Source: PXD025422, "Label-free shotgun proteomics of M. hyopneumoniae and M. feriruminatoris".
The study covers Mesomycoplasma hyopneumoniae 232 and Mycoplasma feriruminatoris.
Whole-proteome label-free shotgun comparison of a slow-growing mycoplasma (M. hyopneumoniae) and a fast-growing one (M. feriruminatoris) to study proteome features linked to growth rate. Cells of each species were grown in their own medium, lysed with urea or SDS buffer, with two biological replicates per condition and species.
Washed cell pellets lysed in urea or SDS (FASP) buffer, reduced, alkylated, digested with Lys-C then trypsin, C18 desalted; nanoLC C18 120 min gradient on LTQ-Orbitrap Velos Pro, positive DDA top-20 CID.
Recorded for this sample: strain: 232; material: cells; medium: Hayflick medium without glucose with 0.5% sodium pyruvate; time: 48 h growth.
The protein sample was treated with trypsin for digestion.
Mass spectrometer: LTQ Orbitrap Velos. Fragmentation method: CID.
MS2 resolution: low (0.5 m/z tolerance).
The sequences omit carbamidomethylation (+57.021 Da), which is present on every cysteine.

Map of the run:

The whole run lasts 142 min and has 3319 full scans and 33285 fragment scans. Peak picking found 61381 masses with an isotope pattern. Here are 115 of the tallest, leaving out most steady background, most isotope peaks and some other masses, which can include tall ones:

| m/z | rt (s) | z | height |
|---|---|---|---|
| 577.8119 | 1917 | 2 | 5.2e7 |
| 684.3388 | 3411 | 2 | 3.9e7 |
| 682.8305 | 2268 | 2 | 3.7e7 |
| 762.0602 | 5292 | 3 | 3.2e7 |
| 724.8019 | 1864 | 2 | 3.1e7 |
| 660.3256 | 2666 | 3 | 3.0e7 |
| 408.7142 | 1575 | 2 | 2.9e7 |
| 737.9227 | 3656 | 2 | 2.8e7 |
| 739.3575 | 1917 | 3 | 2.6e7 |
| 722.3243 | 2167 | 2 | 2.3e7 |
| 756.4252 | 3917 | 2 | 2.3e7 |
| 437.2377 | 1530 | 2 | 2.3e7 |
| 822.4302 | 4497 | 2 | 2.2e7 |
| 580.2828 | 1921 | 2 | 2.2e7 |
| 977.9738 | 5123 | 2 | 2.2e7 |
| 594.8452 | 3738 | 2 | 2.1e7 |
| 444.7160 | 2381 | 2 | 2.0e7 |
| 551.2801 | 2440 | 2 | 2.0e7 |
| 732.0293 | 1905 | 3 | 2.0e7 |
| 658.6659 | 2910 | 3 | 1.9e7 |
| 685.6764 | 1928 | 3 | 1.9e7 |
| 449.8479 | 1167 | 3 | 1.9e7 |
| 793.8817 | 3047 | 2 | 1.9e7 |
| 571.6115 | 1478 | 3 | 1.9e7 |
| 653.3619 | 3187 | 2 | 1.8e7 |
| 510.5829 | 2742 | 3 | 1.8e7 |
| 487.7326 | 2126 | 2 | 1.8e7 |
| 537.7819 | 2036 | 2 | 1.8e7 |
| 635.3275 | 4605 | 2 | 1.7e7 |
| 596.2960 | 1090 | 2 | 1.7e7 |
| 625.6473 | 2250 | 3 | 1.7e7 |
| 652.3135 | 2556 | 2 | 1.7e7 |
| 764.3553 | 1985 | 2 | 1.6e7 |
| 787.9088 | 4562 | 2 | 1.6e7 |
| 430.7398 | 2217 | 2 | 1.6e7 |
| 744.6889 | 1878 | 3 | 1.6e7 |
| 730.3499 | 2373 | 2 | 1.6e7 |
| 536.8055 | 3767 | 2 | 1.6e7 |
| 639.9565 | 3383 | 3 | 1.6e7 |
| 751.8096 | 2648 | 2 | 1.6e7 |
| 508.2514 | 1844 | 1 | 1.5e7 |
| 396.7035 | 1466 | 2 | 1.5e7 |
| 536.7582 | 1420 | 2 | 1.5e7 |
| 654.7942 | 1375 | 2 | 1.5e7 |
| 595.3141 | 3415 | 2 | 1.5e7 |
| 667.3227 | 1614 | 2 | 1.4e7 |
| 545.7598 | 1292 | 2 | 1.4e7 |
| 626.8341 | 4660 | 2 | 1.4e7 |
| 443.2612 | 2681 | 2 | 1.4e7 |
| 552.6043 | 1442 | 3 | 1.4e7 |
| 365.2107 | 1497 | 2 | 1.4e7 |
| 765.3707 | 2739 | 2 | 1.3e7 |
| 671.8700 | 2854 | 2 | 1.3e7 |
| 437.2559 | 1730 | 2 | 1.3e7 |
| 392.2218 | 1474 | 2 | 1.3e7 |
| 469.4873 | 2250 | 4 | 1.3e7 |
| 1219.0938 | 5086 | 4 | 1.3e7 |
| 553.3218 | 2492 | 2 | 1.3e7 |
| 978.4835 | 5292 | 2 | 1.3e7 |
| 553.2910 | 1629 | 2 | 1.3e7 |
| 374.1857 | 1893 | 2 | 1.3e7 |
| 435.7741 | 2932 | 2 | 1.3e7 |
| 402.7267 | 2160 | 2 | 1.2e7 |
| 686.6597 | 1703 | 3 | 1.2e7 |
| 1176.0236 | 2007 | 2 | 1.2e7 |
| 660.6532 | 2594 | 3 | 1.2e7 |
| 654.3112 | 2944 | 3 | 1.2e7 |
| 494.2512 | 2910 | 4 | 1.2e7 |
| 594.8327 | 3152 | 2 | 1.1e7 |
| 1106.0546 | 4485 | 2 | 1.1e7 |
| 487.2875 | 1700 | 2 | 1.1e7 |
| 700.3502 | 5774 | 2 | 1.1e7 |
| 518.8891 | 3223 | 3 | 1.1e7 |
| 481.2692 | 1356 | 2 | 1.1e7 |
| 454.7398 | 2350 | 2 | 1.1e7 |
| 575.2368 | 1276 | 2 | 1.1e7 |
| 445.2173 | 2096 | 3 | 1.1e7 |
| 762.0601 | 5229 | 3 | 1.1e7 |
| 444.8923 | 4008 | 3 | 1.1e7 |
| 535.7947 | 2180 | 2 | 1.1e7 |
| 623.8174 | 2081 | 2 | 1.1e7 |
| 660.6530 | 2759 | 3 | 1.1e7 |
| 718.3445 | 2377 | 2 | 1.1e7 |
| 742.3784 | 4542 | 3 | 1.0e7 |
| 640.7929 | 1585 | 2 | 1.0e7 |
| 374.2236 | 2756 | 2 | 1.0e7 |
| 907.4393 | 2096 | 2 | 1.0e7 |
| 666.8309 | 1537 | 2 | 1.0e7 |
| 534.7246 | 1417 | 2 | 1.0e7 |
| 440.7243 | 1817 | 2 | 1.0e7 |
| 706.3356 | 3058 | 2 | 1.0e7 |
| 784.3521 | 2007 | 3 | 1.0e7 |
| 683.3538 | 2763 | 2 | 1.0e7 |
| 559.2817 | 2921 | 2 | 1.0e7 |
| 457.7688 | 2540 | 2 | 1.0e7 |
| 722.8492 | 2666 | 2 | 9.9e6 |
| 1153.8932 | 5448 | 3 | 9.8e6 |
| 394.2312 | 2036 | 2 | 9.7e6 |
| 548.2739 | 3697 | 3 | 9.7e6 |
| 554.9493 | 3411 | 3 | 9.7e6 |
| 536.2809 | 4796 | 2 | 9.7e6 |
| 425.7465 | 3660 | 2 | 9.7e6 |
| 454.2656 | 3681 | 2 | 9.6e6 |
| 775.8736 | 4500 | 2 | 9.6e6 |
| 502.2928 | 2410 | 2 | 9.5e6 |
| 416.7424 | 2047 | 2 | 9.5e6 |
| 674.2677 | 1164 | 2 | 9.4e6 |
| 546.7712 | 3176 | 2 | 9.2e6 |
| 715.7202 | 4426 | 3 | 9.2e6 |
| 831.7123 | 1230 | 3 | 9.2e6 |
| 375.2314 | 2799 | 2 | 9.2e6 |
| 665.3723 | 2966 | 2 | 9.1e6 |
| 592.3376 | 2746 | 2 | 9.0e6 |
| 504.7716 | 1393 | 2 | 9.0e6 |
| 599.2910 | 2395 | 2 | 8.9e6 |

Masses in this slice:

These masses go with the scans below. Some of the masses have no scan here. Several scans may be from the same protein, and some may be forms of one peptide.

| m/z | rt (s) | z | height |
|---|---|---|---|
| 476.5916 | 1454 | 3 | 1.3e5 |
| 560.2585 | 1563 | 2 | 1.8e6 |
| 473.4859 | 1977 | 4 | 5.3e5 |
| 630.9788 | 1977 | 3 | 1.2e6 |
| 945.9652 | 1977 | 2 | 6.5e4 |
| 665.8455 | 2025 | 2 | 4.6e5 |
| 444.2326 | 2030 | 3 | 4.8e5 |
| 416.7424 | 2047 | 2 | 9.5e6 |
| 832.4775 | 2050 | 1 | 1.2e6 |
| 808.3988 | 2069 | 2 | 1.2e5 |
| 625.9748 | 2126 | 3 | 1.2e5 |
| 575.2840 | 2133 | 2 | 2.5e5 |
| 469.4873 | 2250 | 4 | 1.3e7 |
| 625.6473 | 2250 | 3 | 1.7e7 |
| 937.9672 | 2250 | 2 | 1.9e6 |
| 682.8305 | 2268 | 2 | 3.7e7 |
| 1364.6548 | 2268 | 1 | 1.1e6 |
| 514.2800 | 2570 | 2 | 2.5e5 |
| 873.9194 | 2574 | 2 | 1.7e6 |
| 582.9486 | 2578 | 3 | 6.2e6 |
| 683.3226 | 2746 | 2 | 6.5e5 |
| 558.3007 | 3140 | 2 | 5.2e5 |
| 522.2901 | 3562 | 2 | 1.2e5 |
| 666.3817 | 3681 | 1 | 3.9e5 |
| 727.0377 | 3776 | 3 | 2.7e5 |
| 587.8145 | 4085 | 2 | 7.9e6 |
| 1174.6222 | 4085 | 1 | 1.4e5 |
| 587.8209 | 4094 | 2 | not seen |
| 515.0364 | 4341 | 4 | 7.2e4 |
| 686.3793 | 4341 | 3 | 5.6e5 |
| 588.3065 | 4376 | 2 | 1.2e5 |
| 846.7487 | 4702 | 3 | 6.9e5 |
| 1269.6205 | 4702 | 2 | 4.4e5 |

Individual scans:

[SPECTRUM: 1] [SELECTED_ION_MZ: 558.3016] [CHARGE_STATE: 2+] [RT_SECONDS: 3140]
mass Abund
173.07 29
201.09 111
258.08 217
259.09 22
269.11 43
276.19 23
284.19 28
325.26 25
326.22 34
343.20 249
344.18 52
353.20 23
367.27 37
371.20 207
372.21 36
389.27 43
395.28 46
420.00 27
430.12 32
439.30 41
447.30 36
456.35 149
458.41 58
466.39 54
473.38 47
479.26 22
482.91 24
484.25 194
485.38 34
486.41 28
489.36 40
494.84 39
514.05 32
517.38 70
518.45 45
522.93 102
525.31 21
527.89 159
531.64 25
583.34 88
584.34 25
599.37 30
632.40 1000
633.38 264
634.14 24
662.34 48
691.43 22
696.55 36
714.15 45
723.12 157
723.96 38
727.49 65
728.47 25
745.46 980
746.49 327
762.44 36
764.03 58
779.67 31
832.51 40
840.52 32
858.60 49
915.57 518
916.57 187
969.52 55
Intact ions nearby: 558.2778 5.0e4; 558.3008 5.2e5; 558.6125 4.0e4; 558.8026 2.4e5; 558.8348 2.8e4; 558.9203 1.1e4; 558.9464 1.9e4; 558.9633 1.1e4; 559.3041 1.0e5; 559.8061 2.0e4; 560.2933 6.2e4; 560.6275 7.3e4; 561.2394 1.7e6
Call: AEGLIN[Deamidated]QLEK
Confidence: 0.90
Alternative assignments: AEGLINQ[Deamidated]LEK 0.05
Same sequence; the site is what is uncertain.
Fragment matches (first sequence): 632.40 = y5+, 745.46 = y6+, 915.57 = y8+, 746.49 = y6+ 13C, 633.38 = y5+ 13C, 343.20 = a4+, 258.08 = b3+, 371.20 = b4+, 484.25 = b5+, 916.57 = y8+ 13C, 456.35 = a5+, 201.09 = b2+, 522.93 = y9++, 517.38 = y4+, 969.52 = b9+, 466.39 = b5-H2O+, 858.60 = y7+, 389.27 = y3+, 485.38 = b5+ 13C, 599.37 = b6+, 173.07 = a2+, 276.19 = y2+, 353.20 = b4-H2O+

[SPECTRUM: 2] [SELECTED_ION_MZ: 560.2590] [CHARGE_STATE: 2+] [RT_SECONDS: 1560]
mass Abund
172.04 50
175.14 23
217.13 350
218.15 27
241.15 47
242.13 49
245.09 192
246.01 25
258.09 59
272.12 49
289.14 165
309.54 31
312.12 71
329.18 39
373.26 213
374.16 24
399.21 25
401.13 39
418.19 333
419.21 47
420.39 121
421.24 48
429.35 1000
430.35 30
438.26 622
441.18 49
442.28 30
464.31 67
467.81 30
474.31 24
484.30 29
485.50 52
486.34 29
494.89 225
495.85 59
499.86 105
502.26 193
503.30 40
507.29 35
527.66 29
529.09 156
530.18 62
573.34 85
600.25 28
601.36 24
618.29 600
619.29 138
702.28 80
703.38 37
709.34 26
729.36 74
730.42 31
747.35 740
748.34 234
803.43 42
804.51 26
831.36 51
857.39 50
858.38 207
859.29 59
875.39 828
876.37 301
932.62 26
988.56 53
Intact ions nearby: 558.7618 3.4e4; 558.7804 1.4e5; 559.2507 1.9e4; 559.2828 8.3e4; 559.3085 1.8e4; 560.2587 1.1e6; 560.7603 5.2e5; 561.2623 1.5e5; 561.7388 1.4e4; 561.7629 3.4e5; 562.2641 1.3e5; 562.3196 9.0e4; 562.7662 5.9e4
Call: MIQEAEENR
Confidence: 0.99
Fragment matches: 429.35 = y7-H2O++, 875.39 = y7+, 747.35 = y6+, 438.26 = y7++, 618.29 = y5+, 217.13 = a2+, 418.19 = y3+, 876.37 = y7+ 13C, 748.34 = y6+ 13C, 494.89 = y8++, 373.26 = b3+, 858.38 = y7-NH3+, 502.26 = b4+, 245.09 = b2+, 289.14 = y2+, 619.29 = y5+ 13C, 573.34 = b5+, 702.28 = b6+, 729.36 = y6-H2O+, 859.29 = y7-NH3+ 13C, 988.56 = y8+, 831.36 = b7+, 857.39 = y7-H2O+, 272.12 = y2-NH3+, 419.21 = y3+ 13C, 503.30 = b4+ 13C, 703.38 = b6+ 13C, 730.42 = y6-H2O+ 13C, 484.30 = b4-H2O+, 600.25 = y5-H2O+, 175.14 = y1+

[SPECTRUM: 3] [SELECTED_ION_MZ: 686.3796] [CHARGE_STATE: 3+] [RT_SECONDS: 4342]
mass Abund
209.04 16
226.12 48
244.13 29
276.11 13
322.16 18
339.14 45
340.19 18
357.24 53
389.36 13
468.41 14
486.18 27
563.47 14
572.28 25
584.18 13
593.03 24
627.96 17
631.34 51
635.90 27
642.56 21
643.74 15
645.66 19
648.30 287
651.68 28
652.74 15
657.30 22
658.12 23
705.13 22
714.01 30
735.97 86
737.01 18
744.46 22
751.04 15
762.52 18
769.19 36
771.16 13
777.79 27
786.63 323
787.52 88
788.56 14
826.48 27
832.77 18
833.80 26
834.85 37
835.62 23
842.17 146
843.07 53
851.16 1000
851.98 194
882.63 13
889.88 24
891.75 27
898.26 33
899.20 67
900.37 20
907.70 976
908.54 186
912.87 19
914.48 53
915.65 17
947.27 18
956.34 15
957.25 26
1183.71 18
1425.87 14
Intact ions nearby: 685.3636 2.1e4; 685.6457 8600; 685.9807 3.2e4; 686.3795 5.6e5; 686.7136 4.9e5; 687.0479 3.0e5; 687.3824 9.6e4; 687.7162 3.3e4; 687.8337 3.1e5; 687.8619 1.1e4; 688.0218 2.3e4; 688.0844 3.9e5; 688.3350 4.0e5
Call: DKIETTVRAEGLINQLEK
Confidence: 0.99
Fragment matches: 851.16 = y15++, 907.70 = y16++, 786.63 = y14++, 648.30 = b12-H2O++ or y17+++, 842.17 = y15-H2O++, 735.97 = y13++, 914.48 = y8+, 357.24 = b3+, 631.34 = y5+, 226.12 = b2-H2O+, 834.85 = b15++, 714.01 = b13++, 244.13 = b2+, 635.90 = y11++, 486.18 = b4+, 891.75 = b16++, 572.28 = b10++, 657.30 = b12++, 744.46 = y6+, 915.65 = y8+ 13C

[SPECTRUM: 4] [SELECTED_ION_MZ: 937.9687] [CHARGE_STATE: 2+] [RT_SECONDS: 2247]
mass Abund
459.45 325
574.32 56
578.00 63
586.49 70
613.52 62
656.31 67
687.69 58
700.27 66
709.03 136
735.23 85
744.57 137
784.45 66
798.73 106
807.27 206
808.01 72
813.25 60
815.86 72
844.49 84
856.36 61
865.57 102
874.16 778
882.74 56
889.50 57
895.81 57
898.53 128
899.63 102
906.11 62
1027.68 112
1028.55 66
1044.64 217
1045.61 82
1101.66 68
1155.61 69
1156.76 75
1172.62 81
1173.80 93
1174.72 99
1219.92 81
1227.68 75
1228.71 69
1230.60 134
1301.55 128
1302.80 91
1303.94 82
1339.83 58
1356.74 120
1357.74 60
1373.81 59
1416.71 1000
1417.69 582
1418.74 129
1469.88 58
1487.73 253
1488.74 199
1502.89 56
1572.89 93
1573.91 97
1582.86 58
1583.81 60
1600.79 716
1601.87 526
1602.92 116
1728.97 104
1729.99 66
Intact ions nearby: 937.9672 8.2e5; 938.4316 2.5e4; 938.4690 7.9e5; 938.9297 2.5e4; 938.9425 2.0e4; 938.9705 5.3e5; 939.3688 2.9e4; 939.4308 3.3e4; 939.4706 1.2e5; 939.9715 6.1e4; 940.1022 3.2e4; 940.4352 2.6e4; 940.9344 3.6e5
Compared with scan 2, the neutral mass is about 755.42 Da heavier. Shifted by that mass: scan 2's y2+ to 1044.64 (y9+ here), y3+ to 1173.80 (y10+ here), y5+ to 1373.81 (y12+ here), y6+ to 1502.89 (y13+ here).
Call: MIQEAEENREADALKK
Confidence: 0.99
Fragment matches: 1416.71 = b12+, 1600.79 = b14+, 1417.69 = b12+ 13C, 1601.87 = b14+ 13C, 459.45 = y4+, 1487.73 = b13+, 1044.64 = y9+, 1488.74 = b13+ 13C, 744.57 = b13++, 709.03 = b12++, 1230.60 = b10+, 1301.55 = b11+, 1356.74 = y12-NH3+, 1027.68 = y9-NH3+, 1728.97 = b15+, 1173.80 = y10+, 1045.61 = y9+ 13C, 1156.76 = y10-NH3+, 1155.61 = y10-H2O+, 1101.66 = b9+, 1028.55 = y9-NH3+ 13C, 1729.99 = b15+ 13C, 1357.74 = y12-NH3+ 13C, 1373.81 = y12+, 1582.86 = b14-H2O+, 574.32 = y5+, 1502.89 = y13+

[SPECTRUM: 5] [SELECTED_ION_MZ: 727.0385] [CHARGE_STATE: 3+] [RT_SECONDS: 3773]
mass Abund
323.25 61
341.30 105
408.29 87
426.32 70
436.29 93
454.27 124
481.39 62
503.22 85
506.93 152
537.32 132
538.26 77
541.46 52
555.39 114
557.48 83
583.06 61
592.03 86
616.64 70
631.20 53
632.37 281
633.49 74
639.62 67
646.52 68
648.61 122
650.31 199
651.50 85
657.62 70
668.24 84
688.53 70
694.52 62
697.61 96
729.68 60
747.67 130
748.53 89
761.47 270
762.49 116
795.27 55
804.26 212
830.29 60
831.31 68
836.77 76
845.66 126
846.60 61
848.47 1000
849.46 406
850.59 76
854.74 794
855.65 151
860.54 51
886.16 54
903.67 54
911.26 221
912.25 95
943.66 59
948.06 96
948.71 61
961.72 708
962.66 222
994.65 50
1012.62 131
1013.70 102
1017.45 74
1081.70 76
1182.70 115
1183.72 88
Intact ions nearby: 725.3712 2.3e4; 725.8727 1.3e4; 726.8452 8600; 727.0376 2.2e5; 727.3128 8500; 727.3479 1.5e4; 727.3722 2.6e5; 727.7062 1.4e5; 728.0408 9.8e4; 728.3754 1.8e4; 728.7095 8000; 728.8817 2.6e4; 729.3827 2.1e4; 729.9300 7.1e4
Call: EQTITIKN[Deamidated]TSTLSEEEINK
Confidence: 0.85
Alternative assignments: something else 0.15
Fragment matches: 848.47 = y7+, 854.74 = y15++, 961.72 = y17++ or y8+, 849.46 = y7+ 13C, 632.37 = y5+, 761.47 = y6+, 911.26 = y16++, 804.26 = y14++, 506.93 = b9-H2O++, 1012.62 = b9-H2O+, 747.67 = y13++, 845.66 = y15-H2O++, 454.27 = b4-H2O+, 762.49 = y6+ 13C, 555.39 = b5-H2O+, 341.30 = b3-H2O+, 1013.70 = b9-H2O+ 13C, 503.22 = y4+, 633.49 = y5+ 13C, 481.39 = y8++, 943.66 = y8-H2O+, 903.67 = b16++

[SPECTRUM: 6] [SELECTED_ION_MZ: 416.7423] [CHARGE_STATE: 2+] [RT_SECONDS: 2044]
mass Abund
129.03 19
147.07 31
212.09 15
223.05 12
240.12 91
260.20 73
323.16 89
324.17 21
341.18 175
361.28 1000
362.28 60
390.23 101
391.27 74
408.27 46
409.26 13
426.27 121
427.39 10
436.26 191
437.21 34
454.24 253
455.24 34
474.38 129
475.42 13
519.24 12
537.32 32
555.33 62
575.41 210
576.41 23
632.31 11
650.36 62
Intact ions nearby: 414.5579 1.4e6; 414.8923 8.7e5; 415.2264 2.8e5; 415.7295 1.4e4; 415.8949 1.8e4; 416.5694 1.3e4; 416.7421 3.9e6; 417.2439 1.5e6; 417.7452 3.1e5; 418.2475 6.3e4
Call: EQTITIK
Confidence: 0.98
Fragment matches: 361.28 = y3+, 454.24 = b4-H2O+, 575.41 = y5+, 341.18 = b3-H2O+, 474.38 = y4+, 240.12 = b2-H2O+, 260.20 = y2+, 555.33 = b5-H2O+, 362.28 = y3+ 13C, 147.07 = y1+, 576.41 = y5+ 13C, 475.42 = y4+ 13C

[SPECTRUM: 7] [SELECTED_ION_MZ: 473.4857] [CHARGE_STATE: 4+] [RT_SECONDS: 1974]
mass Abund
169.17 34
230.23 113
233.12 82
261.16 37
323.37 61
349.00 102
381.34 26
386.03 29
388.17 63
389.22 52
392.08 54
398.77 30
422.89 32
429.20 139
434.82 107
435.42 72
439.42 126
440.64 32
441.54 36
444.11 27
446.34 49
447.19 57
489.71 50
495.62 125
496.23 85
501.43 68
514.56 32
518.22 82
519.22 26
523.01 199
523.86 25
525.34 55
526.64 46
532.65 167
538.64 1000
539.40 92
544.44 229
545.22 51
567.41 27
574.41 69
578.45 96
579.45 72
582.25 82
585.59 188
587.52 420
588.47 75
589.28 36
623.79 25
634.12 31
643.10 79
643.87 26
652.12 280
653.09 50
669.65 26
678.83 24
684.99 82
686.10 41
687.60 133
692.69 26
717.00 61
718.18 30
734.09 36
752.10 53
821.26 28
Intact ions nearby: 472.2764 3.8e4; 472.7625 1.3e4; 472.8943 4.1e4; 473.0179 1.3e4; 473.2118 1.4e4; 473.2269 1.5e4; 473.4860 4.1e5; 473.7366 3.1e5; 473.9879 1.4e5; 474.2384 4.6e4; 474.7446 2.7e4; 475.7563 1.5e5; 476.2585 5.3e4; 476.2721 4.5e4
Call: M[Oxidation]IQEAEENREADALKK
Confidence: 0.99
Fragment matches: 538.64 = y14-H2O+++ or y14-NH3+++, 587.52 = y10++, 652.12 = y11++, 544.44 = y14+++, 523.01 = y9++, 687.60 = y12++, 230.23 = y4++, 349.00 = y9+++, 578.45 = y10-H2O++, 233.12 = a2+, 518.22 = b4+, 582.25 = y15+++ or b15+++, 574.41 = y5+, 261.16 = b2+, 519.22 = b4+ 13C, 623.79 = b10++

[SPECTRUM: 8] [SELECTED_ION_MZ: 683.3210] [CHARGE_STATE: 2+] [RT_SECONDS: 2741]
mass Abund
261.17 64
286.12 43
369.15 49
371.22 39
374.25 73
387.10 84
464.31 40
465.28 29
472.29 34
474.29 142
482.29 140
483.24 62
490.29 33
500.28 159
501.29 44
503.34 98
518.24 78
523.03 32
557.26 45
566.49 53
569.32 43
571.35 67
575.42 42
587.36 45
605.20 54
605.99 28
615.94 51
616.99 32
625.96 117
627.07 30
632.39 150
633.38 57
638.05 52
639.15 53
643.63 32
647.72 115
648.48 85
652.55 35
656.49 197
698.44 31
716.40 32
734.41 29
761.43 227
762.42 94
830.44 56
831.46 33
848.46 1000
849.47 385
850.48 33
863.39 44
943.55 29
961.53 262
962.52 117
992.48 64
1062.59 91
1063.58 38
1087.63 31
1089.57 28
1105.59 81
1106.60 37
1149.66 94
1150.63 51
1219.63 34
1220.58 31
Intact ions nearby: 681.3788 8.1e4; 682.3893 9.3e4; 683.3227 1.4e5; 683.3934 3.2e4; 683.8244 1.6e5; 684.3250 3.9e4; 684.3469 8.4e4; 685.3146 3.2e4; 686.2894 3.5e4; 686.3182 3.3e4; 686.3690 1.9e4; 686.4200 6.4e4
Relative to scan 5, this peptide measures about 813.47 Da lighter. Shared peaks include scan 5's y4+, y5+, y6+ and y7+.
Call: N[Deamidated]TSTLSEEEINK
Confidence: 0.99
Fragment matches: 848.46 = y7+, 849.47 = y7+ 13C, 961.53 = y8+, 761.43 = y6+, 500.28 = b5-H2O+, 632.39 = y5+, 962.52 = y8+ 13C, 625.96 = y11++, 503.34 = y4+, 762.42 = y6+ 13C, 1149.66 = y10+, 1062.59 = y9+, 387.10 = b4-H2O+, 1105.59 = b10+, 518.24 = b5+, 374.25 = y3+, 992.48 = b9+, 261.17 = y2+, 633.38 = y5+ 13C, 830.44 = y7-H2O+, 605.20 = b6+, 1150.63 = y10+ 13C, 587.36 = b6-H2O+, 863.39 = b8+, 286.12 = b3-H2O+, 575.42 = y10++, 1063.58 = y9+ 13C, 1106.60 = b10+ 13C, 1219.63 = b11+, 490.29 = a5+, 716.40 = b7-H2O+, 1087.63 = b10-H2O+, 1220.58 = b11+ 13C, 734.41 = b7+, 943.55 = y8-H2O+

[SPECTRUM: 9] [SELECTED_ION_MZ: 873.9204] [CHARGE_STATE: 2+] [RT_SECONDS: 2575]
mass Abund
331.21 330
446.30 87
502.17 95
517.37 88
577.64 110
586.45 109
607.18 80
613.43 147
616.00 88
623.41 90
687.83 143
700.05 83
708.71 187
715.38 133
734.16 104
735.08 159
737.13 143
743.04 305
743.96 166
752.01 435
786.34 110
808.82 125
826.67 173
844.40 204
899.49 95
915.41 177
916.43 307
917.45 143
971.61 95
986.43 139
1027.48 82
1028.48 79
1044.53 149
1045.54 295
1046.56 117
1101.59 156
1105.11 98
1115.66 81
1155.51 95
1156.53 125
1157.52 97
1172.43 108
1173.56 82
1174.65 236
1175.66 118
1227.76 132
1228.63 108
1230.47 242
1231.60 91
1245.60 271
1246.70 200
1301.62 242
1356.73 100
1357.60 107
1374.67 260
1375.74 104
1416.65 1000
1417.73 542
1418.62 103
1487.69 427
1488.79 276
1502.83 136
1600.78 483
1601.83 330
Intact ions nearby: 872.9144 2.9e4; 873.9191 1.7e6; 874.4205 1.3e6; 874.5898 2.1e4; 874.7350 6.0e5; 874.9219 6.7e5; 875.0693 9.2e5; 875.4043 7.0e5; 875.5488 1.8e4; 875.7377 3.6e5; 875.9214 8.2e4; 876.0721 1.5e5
Relative to scan 4, the neutral mass is about 128.10 Da lighter. Recurring here: scan 4's b9+, b10+, b11+, b12+, b13+ and b14+. Shifted by that mass: that scan's y4+ to 331.21 (y3+ here), y5+ to 446.30 (y4+ here), y9+ to 916.43 (y8+ here), y10+ to 1045.54 (y9+ here), y12+ to 1245.60 (y11+ here).
Call: MIQEAEENREADALK
Confidence: 0.99
Fragment matches: 1416.65 = b12+, 1417.73 = b12+ 13C, 1600.78 = b14+, 752.01 = y13++, 1487.69 = b13+, 1601.83 = b14+ 13C, 331.21 = y3+, 916.43 = y8+, 743.04 = y13-H2O++, 1045.54 = y9+, 1488.79 = b13+ 13C, 1245.60 = y11+, 1374.67 = y12+, 1230.47 = b10+, 1301.62 = b11+, 1174.65 = y10+, 1246.70 = y11+ 13C, 1101.59 = b9+, 687.83 = y12++, 917.45 = y8+ 13C, 1502.83 = y13+, 1175.66 = y10+ 13C, 1046.56 = y9+ 13C, 1375.74 = y12+ 13C, 899.49 = y8-NH3+, 502.17 = b4+, 1231.60 = b10+ 13C, 623.41 = y11++, 517.37 = y5+, 616.00 = b10++, 446.30 = y4+

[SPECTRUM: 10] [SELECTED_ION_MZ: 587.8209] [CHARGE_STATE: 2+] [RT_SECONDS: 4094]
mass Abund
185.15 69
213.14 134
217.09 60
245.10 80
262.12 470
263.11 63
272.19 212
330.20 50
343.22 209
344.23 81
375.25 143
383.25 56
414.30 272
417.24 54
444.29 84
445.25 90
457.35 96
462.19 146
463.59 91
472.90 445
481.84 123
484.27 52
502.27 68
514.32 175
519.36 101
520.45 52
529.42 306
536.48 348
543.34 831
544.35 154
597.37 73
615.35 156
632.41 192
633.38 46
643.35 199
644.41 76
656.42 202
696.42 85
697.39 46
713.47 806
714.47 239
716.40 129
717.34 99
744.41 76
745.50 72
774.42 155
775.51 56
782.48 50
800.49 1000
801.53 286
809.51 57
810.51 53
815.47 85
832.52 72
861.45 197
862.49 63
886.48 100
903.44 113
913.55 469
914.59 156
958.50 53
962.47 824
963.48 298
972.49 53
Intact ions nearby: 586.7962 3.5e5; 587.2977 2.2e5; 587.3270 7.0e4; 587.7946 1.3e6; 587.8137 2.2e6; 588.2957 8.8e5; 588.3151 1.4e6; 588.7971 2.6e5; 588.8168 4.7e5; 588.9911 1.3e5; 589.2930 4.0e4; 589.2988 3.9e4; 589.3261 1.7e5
Call: FNLSGIEAAPR
Confidence: 0.90
Fragment matches: 800.49 = y8+, 543.34 = y5+, 713.47 = y7+, 262.12 = b2+, 913.55 = y9+, 801.53 = y8+ 13C, 414.30 = y4+, 714.47 = y7+ 13C, 272.19 = y2+, 343.22 = y3+, 656.42 = y6+, 632.41 = b6+, 514.32 = y10++, 914.59 = y9+ 13C, 615.35 = b6-NH3+, 544.35 = y5+ 13C, 462.19 = b4+, 375.25 = b3+, 903.44 = b9+, 519.36 = b5+, 886.48 = b9-NH3+, 457.35 = y9++, 445.25 = b4-NH3+, 696.42 = y7-NH3+, 815.47 = b8-NH3+, 444.29 = b4-H2O+, 245.10 = b2-NH3+, 744.41 = b7-NH3+, 832.52 = b8+, 502.27 = b5-NH3+, 972.49 = a10+, 782.48 = y8-H2O+, 697.39 = y7-NH3+ 13C, 633.38 = b6+ 13C

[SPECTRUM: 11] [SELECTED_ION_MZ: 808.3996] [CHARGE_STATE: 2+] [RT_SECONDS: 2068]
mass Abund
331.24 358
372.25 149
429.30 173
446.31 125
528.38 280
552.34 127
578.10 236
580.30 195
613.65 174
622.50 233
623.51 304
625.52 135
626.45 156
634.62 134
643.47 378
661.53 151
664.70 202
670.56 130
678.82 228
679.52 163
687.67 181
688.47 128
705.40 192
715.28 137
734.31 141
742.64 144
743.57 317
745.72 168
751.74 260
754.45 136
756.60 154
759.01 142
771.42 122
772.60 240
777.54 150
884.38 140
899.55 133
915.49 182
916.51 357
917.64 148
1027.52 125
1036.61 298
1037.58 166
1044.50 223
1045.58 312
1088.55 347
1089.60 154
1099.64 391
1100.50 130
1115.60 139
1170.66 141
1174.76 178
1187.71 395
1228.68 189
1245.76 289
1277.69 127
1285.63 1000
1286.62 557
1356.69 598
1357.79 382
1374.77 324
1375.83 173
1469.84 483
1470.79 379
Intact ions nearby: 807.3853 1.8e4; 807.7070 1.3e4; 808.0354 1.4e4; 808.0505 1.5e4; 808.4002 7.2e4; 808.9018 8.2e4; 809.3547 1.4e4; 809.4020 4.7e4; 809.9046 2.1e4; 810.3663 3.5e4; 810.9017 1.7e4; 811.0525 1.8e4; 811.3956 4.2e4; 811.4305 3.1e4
Against scan 9, this peptide measures about 131.04 Da lighter. Recurring here: scan 9's y3+, y4+, y8+, y9+, y10+, y11+, y11++ and y12+. Shifted by that mass: that scan's b10+ to 1099.64 (b9+ here), b11+ to 1170.66 (b10+ here), b12+ to 1285.63 (b11+ here), b13+ to 1356.69 (b12+ here), b14+ to 1469.84 (b13+ here).
Call: IQEAEENREADALK
Confidence: 0.99
Fragment matches: 1285.63 = b11+, 1356.69 = b12+, 1286.62 = b11+ 13C, 1469.84 = b13+, 1099.64 = b9+, 1357.79 = b12+ 13C, 1470.79 = b13+ 13C, 643.47 = b11++, 331.24 = y3+, 916.51 = y8+, 1374.77 = y12+, 1045.58 = y9+, 623.51 = y11++, 1245.76 = y11+, 1228.68 = y11-NH3+, 1174.76 = y10+, 429.30 = y4-NH3+, 1375.83 = y12+ 13C, 917.64 = y8+ 13C, 1170.66 = b10+, 899.55 = y8-NH3+, 1100.50 = b9+ 13C, 1027.52 = y9-H2O+, 446.31 = y4+

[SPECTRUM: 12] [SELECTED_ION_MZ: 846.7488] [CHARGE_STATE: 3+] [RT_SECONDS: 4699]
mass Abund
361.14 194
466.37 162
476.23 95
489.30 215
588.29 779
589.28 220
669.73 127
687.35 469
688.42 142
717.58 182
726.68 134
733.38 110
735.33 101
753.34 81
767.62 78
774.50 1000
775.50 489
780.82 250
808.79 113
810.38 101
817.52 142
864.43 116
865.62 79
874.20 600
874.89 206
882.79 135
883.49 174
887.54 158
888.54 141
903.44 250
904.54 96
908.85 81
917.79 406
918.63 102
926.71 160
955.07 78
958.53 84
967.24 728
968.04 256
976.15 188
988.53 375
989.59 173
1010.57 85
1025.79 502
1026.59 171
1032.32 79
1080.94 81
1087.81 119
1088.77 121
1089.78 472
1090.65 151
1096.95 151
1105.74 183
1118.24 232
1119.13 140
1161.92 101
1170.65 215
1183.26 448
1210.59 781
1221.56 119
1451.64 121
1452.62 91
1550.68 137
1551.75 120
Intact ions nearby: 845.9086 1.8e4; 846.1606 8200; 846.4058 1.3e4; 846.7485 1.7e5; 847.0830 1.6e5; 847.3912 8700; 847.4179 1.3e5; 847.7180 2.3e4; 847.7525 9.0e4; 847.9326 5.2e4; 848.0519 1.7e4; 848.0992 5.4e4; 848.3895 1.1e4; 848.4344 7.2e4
Call: SQIFSTAEDNQTEVTISVVQGER
Confidence: 0.99
Fragment matches: 774.50 = y7+, 588.29 = y5+, 967.24 = b18-H2O++, 874.20 = b16-H2O++, 1025.79 = b19++, 775.50 = y7+ 13C, 1089.78 = b20++, 687.35 = y6+, 988.53 = y9+, 780.82 = y14++, 1118.24 = b21++, 589.28 = y5+ 13C, 489.30 = y4+, 361.14 = y3+, 976.15 = b18++, 1105.74 = y20++, 989.59 = y9+ 13C, 926.71 = b17++, 887.54 = y8+, 817.52 = b15-H2O++, 688.42 = y6+ 13C, 1550.68 = b14+, 882.79 = b16++, 1451.64 = b13+, 1551.75 = b14+ 13C, 1221.56 = b11+, 864.43 = b8+, 1161.92 = y21++, 735.33 = b7+, 476.23 = b4+, 1452.62 = b13+ 13C, 1032.32 = y19++, 865.62 = b8+ 13C, 767.62 = b14-NH3++

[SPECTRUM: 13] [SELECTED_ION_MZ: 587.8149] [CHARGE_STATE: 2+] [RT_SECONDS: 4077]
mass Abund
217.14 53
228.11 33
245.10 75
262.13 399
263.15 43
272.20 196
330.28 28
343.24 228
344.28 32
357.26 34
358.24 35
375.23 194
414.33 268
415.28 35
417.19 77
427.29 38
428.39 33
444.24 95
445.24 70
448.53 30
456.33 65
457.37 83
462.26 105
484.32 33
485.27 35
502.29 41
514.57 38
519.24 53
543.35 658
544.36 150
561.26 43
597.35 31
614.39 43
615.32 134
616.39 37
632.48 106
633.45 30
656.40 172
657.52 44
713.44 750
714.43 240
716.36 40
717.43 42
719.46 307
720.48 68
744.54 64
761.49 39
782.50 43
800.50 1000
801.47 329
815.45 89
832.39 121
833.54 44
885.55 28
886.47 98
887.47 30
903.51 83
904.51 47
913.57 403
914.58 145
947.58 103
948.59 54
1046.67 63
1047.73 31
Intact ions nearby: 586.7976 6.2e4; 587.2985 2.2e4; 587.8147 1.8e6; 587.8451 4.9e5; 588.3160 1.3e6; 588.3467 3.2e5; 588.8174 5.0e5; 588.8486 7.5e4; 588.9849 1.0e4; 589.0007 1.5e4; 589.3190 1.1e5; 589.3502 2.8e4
Same precursor as scan 10 and at about the same time. Shared peaks include scan 10's y3+, y4+, y5+, y6+, y7+, y8+, y9+ and y9++.
Call: FNLSGIEAAPR
Confidence: 0.99
Fragment matches: 800.50 = y8+, 713.44 = y7+, 543.35 = y5+, 913.57 = y9+, 262.13 = b2+, 801.47 = y8+ 13C, 414.33 = y4+, 714.43 = y7+ 13C, 343.24 = y3+, 272.20 = y2+, 375.23 = b3+, 656.40 = y6+, 544.36 = y5+ 13C, 914.58 = y9+ 13C, 615.32 = b6-NH3+, 832.39 = b8+, 632.48 = b6+, 462.26 = b4+, 886.47 = b9-NH3+, 444.24 = b4-H2O+, 815.45 = b8-NH3+, 457.37 = y9++, 903.51 = b9+, 245.10 = b2-NH3+, 519.24 = b5+, 904.51 = b9+ 13C, 833.54 = b8+ 13C, 657.52 = y6+ 13C, 614.39 = b6-H2O+, 782.50 = y8-H2O+, 502.29 = b5-NH3+, 761.49 = b7+, 616.39 = b6-NH3+ 13C, 358.24 = b3-NH3+, 415.28 = y4+ 13C, 633.45 = b6+ 13C, 887.47 = b9-NH3+ 13C, 885.55 = b9-H2O+

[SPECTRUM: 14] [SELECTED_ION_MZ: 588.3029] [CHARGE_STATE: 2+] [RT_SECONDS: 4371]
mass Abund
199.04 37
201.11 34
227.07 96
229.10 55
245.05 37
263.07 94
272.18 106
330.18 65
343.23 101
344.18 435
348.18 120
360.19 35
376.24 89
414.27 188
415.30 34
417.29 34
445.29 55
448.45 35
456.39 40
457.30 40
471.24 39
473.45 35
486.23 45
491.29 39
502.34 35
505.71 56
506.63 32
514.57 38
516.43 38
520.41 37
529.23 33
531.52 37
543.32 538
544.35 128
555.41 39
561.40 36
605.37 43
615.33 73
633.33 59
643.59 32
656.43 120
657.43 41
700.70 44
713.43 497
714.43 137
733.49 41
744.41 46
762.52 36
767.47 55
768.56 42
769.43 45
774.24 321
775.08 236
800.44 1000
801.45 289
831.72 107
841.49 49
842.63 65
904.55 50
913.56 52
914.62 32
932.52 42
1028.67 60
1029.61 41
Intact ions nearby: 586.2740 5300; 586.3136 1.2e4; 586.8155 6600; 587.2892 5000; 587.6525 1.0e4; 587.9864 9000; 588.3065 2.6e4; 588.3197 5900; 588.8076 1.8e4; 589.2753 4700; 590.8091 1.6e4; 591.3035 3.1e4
Against scan 10, this peptide measures about 0.96 Da heavier. Recurring here: scan 10's y2+, y3+, y4+, y5+, y6+, y7+, y8+ and y9+.
Call: FN[Deamidated]LSGIEAAPR
Confidence: 0.99
Fragment matches: 800.44 = y8+, 543.32 = y5+, 713.43 = y7+, 801.45 = y8+ 13C, 414.27 = y4+, 714.43 = y7+ 13C, 544.35 = y5+ 13C, 348.18 = a3+, 656.43 = y6+, 272.18 = y2+, 343.23 = y3+, 263.07 = b2+, 376.24 = b3+, 615.33 = b6-H2O+, 1028.67 = y10+, 633.33 = b6+, 445.29 = b4-H2O+, 913.56 = y9+, 904.55 = b9+, 744.41 = b7-H2O+, 605.37 = a6+, 657.43 = y6+ 13C, 1029.61 = y10+ 13C, 520.41 = b5+, 245.05 = b2-H2O+, 762.52 = b7+, 502.34 = b5-H2O+, 415.30 = y4+ 13C, 914.62 = y9+ 13C

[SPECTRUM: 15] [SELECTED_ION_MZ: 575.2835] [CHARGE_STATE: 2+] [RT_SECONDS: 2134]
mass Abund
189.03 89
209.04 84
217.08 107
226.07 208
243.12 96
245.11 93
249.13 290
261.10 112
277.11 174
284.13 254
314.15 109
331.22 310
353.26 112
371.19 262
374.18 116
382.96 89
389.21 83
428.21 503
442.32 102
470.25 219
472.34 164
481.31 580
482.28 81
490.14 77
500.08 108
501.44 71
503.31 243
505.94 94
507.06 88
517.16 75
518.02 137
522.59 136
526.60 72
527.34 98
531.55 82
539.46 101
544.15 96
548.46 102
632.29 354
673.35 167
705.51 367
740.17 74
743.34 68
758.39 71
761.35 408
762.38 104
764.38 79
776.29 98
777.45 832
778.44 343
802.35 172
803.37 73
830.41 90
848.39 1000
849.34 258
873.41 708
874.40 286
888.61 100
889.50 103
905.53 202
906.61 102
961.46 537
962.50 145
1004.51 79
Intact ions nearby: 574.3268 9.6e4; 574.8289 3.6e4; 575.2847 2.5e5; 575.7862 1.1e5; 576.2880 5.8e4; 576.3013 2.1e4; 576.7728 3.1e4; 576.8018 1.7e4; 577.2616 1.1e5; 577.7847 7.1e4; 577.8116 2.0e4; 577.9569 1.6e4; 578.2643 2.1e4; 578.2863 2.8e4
Relative to scan 8, this peptide measures about 216.08 Da lighter. The peaks in common include that scan's y2+, y3+, y4+, y5+, y6+, y7+ and y8+. Moved by the same mass: scan 8's b6+ to 389.21 (b4+ here), b9+ to 776.29 (b7+ here), b10+ to 889.50 (b8+ here).
Call: STLSEEEINK
Confidence: 0.99
Fragment matches: 848.39 = y7+, 481.31 = y8++, 961.46 = y8+, 761.35 = y6+, 632.29 = y5+, 371.19 = b4-H2O+, 849.34 = y7+ 13C, 284.13 = b3-H2O+, 503.31 = y4+, 962.50 = y8+ 13C, 374.18 = y3+, 261.10 = y2+, 762.38 = y6+ 13C, 889.50 = b8+, 776.29 = b7+, 243.12 = y2-H2O+, 830.41 = y7-H2O+, 189.03 = b2+, 389.21 = b4+, 490.14 = a5+, 758.39 = b7-H2O+, 743.34 = y6-H2O+

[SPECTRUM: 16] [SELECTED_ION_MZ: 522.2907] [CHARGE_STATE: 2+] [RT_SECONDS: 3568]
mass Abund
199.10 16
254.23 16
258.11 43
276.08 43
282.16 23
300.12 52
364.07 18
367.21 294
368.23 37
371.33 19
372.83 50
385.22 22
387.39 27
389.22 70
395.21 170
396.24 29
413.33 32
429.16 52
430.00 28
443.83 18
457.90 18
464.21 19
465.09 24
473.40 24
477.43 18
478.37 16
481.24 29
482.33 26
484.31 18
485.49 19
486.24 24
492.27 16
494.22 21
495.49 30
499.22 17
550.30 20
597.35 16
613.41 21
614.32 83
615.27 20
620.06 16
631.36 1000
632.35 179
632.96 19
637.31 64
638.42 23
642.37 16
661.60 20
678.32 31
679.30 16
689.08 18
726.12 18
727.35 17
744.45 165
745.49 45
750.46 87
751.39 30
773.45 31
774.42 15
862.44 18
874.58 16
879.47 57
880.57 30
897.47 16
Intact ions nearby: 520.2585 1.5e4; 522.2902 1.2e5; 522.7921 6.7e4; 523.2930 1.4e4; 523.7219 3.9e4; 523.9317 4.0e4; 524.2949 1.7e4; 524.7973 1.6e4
Call: EGLINQLEK
Confidence: 0.99
Fragment matches: 631.36 = y5+, 632.35 = y5+ 13C, 395.21 = b4-H2O+, 744.45 = y6+, 750.46 = b7-H2O+, 614.32 = y5-NH3+, 389.22 = y3+, 637.31 = b6-H2O+, 879.47 = b8-H2O+, 300.12 = b3+, 372.83 = y6++, 745.49 = y6+ 13C, 258.11 = y2-H2O+, 276.08 = y2+, 413.33 = b4+, 396.24 = b4-H2O+ 13C, 282.16 = b3-H2O+, 385.22 = a4+, 613.41 = y5-H2O+, 615.27 = y5-NH3+ 13C

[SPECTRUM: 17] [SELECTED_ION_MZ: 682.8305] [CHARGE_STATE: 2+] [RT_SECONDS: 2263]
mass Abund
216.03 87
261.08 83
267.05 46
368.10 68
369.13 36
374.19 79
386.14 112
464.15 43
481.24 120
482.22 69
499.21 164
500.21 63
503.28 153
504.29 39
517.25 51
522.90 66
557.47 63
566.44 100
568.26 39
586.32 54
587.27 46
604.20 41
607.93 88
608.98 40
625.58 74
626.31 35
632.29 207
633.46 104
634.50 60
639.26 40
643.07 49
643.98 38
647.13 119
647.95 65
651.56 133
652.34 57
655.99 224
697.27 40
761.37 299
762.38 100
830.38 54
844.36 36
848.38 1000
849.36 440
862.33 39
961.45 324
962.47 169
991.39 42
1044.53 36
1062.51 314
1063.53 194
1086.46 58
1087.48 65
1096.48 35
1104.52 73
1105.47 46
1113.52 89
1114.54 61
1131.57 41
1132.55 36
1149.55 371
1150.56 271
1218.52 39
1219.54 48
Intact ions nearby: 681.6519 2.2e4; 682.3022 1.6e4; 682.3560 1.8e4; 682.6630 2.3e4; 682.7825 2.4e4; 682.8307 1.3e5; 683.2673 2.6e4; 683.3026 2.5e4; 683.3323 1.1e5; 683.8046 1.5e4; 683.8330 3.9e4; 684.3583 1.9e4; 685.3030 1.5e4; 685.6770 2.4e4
Compared with scan 8, the neutral mass is about 0.98 Da lighter. Recurring here: that scan's y3+, y4+, y5+, y6+, y7+, y8+, y9+ and y10+.
Call: NTSTLSEEEINK
Confidence: 0.99
Fragment matches: 848.38 = y7+, 849.36 = y7+ 13C, 1149.55 = y10+, 961.45 = y8+, 1062.51 = y9+, 761.37 = y6+, 1150.56 = y10+ 13C, 632.29 = y5+, 1063.53 = y9+ 13C, 962.47 = y8+ 13C, 499.21 = b5-H2O+, 503.28 = y4+, 481.24 = y8++, 386.14 = b4-H2O+, 633.46 = y5+ 13C, 566.44 = y10-H2O++, 762.38 = y6+ 13C, 216.03 = b2+, 261.08 = y2+, 374.19 = y3+, 1104.52 = b10+, 1087.48 = b10-NH3+, 1086.46 = b10-H2O+, 586.32 = b6-H2O+, 830.38 = y7-H2O+, 517.25 = b5+, 1105.47 = b10+ 13C, 991.39 = b9+, 604.20 = b6+, 1131.57 = y10-H2O+, 504.29 = y4+ 13C, 1218.52 = b11+, 862.33 = b8+, 1044.53 = y9-H2O+, 844.36 = b8-H2O+

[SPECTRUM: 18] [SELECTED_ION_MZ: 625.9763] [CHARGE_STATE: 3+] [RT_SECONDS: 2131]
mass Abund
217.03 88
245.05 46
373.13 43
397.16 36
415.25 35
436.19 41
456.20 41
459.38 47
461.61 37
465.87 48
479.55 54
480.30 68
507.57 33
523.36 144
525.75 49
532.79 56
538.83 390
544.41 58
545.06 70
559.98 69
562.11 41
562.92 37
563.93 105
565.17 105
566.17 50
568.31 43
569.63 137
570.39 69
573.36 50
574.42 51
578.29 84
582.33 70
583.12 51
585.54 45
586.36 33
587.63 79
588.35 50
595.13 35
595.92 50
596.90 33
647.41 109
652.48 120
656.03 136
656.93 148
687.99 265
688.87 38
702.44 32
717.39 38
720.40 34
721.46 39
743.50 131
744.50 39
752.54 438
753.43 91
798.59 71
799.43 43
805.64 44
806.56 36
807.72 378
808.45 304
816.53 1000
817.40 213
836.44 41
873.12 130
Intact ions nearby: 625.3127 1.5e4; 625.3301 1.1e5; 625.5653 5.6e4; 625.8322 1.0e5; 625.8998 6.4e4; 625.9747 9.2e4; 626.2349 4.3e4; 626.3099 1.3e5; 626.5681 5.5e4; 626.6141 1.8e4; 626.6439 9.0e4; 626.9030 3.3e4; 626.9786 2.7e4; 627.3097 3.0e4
Relative to scan 7, the neutral mass is about 15.01 Da lighter. Recurring here: scan 7's y5+, y9++, y11++ and y12++.
Call: MIQEAEEN[Deamidated]READALKK
Confidence: 0.95
Fragment matches: 816.53 = y14++, 752.54 = y13++, 687.99 = y12++, 523.36 = y9++, 743.50 = y13-H2O++, 873.12 = y15++, 652.48 = y11++, 217.03 = a2+, 574.42 = y5+, 573.36 = b5+, 459.38 = y4+, 245.05 = b2+, 373.13 = b3+, 702.44 = b6+

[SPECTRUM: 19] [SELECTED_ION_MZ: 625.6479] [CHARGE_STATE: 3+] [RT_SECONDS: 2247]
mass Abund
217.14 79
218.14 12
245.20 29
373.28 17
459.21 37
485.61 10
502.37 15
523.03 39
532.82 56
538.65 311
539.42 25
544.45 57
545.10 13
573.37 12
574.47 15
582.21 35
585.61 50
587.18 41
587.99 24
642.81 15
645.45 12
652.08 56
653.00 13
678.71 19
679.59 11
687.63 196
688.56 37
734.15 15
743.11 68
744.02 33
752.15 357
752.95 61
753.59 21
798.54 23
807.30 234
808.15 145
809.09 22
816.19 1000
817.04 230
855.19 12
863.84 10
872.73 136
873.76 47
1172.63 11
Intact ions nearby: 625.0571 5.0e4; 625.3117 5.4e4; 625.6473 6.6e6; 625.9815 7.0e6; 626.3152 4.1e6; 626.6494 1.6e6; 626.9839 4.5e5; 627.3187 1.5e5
Relative to scan 18, the neutral mass is about 0.99 Da lighter. Recurring here: scan 18's b2+, y4+, y9++, y11++, y12++, y13++, y14++ and y15++.
Call: MIQEAEENREADALKK
Confidence: 0.99
Fragment matches: 816.19 = y14++, 752.15 = y13++, 538.65 = y14-H2O+++ or y14-NH3+++, 807.30 = y14-H2O++ or y14-NH3++, 687.63 = y12++, 872.73 = y15++, 217.14 = a2+, 743.11 = y13-H2O++, 544.45 = y14+++, 652.08 = y11++, 587.18 = y10++, 523.03 = y9++, 459.21 = y4+, 582.21 = y15+++, 245.20 = b2+

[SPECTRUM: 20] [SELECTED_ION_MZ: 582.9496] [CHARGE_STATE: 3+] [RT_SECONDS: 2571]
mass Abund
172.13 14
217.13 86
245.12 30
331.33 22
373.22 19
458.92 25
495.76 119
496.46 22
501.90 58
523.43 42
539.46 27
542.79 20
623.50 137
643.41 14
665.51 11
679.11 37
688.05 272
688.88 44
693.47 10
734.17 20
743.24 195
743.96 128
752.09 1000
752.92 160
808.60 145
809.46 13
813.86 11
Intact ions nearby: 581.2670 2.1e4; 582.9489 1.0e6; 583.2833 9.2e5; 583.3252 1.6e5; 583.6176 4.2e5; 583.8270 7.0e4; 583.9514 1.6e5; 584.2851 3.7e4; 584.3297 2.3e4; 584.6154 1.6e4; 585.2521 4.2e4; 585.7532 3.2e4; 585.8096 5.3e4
Same neutral mass as scan 9, at another charge and at about the same time. The peaks in common include scan 9's y3+, y11++, y12++ and y13++.
Call: MIQEAEENREADALK
Confidence: 0.99
Fragment matches: 752.09 = y13++, 688.05 = y12++, 743.24 = y13-H2O++ or y13-NH3++, 808.60 = y14++, 623.50 = y11++, 495.76 = y13-H2O+++, 217.13 = a2+, 501.90 = y13+++, 523.43 = y9++, 245.12 = b2+, 539.46 = y14+++, 331.33 = y3+, 373.22 = b3+

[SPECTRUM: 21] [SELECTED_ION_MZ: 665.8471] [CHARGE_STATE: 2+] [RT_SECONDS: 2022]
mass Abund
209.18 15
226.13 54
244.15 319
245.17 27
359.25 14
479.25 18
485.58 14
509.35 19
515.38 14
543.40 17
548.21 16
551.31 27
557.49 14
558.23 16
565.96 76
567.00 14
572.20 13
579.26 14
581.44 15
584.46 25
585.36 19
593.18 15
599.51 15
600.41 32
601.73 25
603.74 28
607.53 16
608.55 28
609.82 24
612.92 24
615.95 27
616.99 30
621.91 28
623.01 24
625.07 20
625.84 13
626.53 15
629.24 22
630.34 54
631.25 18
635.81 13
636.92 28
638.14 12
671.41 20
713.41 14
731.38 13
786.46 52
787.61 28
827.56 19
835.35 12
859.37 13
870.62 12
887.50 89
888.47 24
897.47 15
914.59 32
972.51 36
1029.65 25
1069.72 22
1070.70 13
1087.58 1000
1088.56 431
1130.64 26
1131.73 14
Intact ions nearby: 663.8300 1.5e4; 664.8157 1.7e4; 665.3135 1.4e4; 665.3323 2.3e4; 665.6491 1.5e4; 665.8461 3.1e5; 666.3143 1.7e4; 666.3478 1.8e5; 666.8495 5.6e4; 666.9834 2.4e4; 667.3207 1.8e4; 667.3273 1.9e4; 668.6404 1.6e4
Call: SITDQGEKIDPK
Confidence: 0.99
Fragment matches: 1087.58 = b10+, 1088.56 = b10+ 13C, 244.15 = y2+, 565.96 = y10++, 226.13 = y2-H2O+, 786.46 = y7+, 972.51 = b9+, 914.59 = y8+, 600.41 = y5+, 787.61 = y7+ 13C, 1130.64 = y10+, 1029.65 = y9+, 1131.73 = y10+ 13C

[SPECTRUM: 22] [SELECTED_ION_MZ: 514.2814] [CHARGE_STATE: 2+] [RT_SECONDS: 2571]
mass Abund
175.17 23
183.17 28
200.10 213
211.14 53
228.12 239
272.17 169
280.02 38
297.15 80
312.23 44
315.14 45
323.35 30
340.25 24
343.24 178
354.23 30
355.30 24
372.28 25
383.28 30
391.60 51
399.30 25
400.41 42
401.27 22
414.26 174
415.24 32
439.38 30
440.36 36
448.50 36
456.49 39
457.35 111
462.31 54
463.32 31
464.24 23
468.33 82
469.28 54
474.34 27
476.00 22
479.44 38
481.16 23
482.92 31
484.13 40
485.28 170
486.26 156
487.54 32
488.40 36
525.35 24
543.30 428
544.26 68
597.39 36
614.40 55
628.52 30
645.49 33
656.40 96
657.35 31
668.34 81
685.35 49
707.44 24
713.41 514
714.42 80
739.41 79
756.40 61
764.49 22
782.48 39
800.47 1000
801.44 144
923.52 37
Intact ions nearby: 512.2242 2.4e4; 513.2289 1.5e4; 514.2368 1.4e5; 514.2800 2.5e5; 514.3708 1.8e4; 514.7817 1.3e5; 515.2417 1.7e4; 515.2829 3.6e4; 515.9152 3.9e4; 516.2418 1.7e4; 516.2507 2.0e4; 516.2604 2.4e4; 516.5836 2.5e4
Compared with scan 13, this peptide measures about 147.07 Da lighter. Recurring here: that scan's y2+, y3+, y4+, y5+, y6+, y7+ and y8+. Moved by the same mass: that scan's b3+ to 228.12 (b2+ here), b4+ to 315.14 (b3+ here), b5+ to 372.28 (b4+ here), b6+ to 485.28 (b5+ here), b7+ to 614.40 (b6+ here).
Call: NLSGIEAAPR
Confidence: 0.99
Fragment matches: 800.47 = y8+, 713.41 = y7+, 543.30 = y5+, 228.12 = b2+, 200.10 = a2+, 343.24 = y3+, 414.26 = y4+, 485.28 = b5+, 272.17 = y2+, 801.44 = y8+ 13C, 457.35 = y9++ or a5+, 656.40 = y6+, 468.33 = b5-NH3+, 668.34 = b7-NH3+, 714.42 = y7+ 13C, 297.15 = b3-H2O+, 739.41 = b8-NH3+, 544.26 = y5+ 13C, 756.40 = b8+, 614.40 = b6+, 211.14 = b2-NH3+, 685.35 = b7+, 315.14 = b3+, 782.48 = y8-H2O+, 597.39 = b6-NH3+, 415.24 = y4+ 13C, 354.23 = b4-H2O+, 372.28 = b4+, 525.35 = y5-H2O+, 175.17 = y1+

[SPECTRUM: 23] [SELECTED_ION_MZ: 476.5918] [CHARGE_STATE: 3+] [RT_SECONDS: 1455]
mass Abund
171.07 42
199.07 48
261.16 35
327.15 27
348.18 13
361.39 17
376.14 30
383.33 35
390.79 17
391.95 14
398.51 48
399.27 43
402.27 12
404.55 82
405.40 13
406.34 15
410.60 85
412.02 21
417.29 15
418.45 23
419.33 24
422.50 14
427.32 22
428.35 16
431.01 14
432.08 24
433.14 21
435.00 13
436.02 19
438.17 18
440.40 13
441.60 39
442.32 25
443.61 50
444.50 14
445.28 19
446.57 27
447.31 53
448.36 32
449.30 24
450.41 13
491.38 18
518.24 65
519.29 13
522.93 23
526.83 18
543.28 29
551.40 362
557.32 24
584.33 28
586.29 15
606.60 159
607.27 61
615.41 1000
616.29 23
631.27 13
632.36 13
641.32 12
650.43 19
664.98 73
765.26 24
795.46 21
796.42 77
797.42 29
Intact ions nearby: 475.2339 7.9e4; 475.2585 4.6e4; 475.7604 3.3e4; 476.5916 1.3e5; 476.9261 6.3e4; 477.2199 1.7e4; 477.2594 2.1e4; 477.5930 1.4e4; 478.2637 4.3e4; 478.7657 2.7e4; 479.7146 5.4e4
Call: VVQGERQLAADNK
Confidence: 0.99
Fragment matches: 615.41 = y11++, 551.40 = y10++, 606.60 = y11-H2O++ or y11-NH3++, 410.60 = y11+++, 404.55 = y11-H2O+++, 664.98 = y12++, 518.24 = y5+, 199.07 = b2+, 171.07 = a2+, 261.16 = y2+, 376.14 = y3+, 584.33 = b11++, 327.15 = b3+, 522.93 = y9++, 519.29 = y5+ 13C

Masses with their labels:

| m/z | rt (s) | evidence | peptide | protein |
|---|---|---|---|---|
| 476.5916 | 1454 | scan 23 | VVQGERQLAADNK | dnaK |
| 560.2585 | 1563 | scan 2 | MIQEAEENR | dnaK |
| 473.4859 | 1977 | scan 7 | M[Oxidation]IQEAEENREADALKK | dnaK |
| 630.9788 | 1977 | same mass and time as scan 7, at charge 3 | M[Oxidation]IQEAEENREADALKK | dnaK |
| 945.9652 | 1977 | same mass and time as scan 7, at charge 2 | M[Oxidation]IQEAEENREADALKK | dnaK |
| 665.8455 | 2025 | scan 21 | SITDQGEKIDPK | dnaK |
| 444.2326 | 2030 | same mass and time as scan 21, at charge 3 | SITDQGEKIDPK | dnaK |
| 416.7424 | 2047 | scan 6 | EQTITIK | dnaK |
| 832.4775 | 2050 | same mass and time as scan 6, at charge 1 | EQTITIK | dnaK |
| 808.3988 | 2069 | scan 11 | IQEAEENREADALK | dnaK |
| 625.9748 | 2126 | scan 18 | MIQEAEEN[Deamidated]READALKK | dnaK |
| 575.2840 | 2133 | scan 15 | STLSEEEINK | dnaK |
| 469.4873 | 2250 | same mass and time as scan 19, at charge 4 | MIQEAEENREADALKK | dnaK |
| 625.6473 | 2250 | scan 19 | MIQEAEENREADALKK | dnaK |
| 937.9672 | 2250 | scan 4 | MIQEAEENREADALKK | dnaK |
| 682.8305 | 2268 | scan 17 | NTSTLSEEEINK | dnaK |
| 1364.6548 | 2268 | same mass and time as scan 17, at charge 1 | NTSTLSEEEINK | dnaK |
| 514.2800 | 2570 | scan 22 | NLSGIEAAPR | dnaK |
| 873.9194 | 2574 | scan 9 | MIQEAEENREADALK | dnaK |
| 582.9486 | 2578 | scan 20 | MIQEAEENREADALK | dnaK |
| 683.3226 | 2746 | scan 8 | N[Deamidated]TSTLSEEEINK | dnaK |
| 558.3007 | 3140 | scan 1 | AEGLIN[Deamidated]QLEK (site uncertain) | dnaK |
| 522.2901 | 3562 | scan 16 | EGLINQLEK | dnaK |
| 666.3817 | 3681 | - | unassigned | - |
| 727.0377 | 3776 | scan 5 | EQTITIKN[Deamidated]TSTLSEEEINK | dnaK |
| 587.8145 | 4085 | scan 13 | FNLSGIEAAPR | dnaK |
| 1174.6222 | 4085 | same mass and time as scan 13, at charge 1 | FNLSGIEAAPR | dnaK |
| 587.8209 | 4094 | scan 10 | FNLSGIEAAPR | dnaK |
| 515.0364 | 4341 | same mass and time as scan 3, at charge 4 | DKIETTVRAEGLINQLEK | dnaK |
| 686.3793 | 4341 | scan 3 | DKIETTVRAEGLINQLEK | dnaK |
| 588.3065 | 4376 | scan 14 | FN[Deamidated]LSGIEAAPR | dnaK |
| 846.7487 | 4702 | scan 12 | SQIFSTAEDNQTEVTISVVQGER | dnaK |
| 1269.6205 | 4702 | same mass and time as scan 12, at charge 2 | SQIFSTAEDNQTEVTISVVQGER | dnaK |

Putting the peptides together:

- Scans 1, 2, 3, 4, 5, 6, 7, 8, 9, 10, 11, 12, 13, 14, 15, 16, 17, 18, 19, 20, 21, 22 and 23: 16 peptides of Chaperone protein DnaK (dnaK, Q49539, Mesomycoplasma hyopneumoniae). These scans cover residues 395-424, 429-439 and 468-532 of its 600 residues.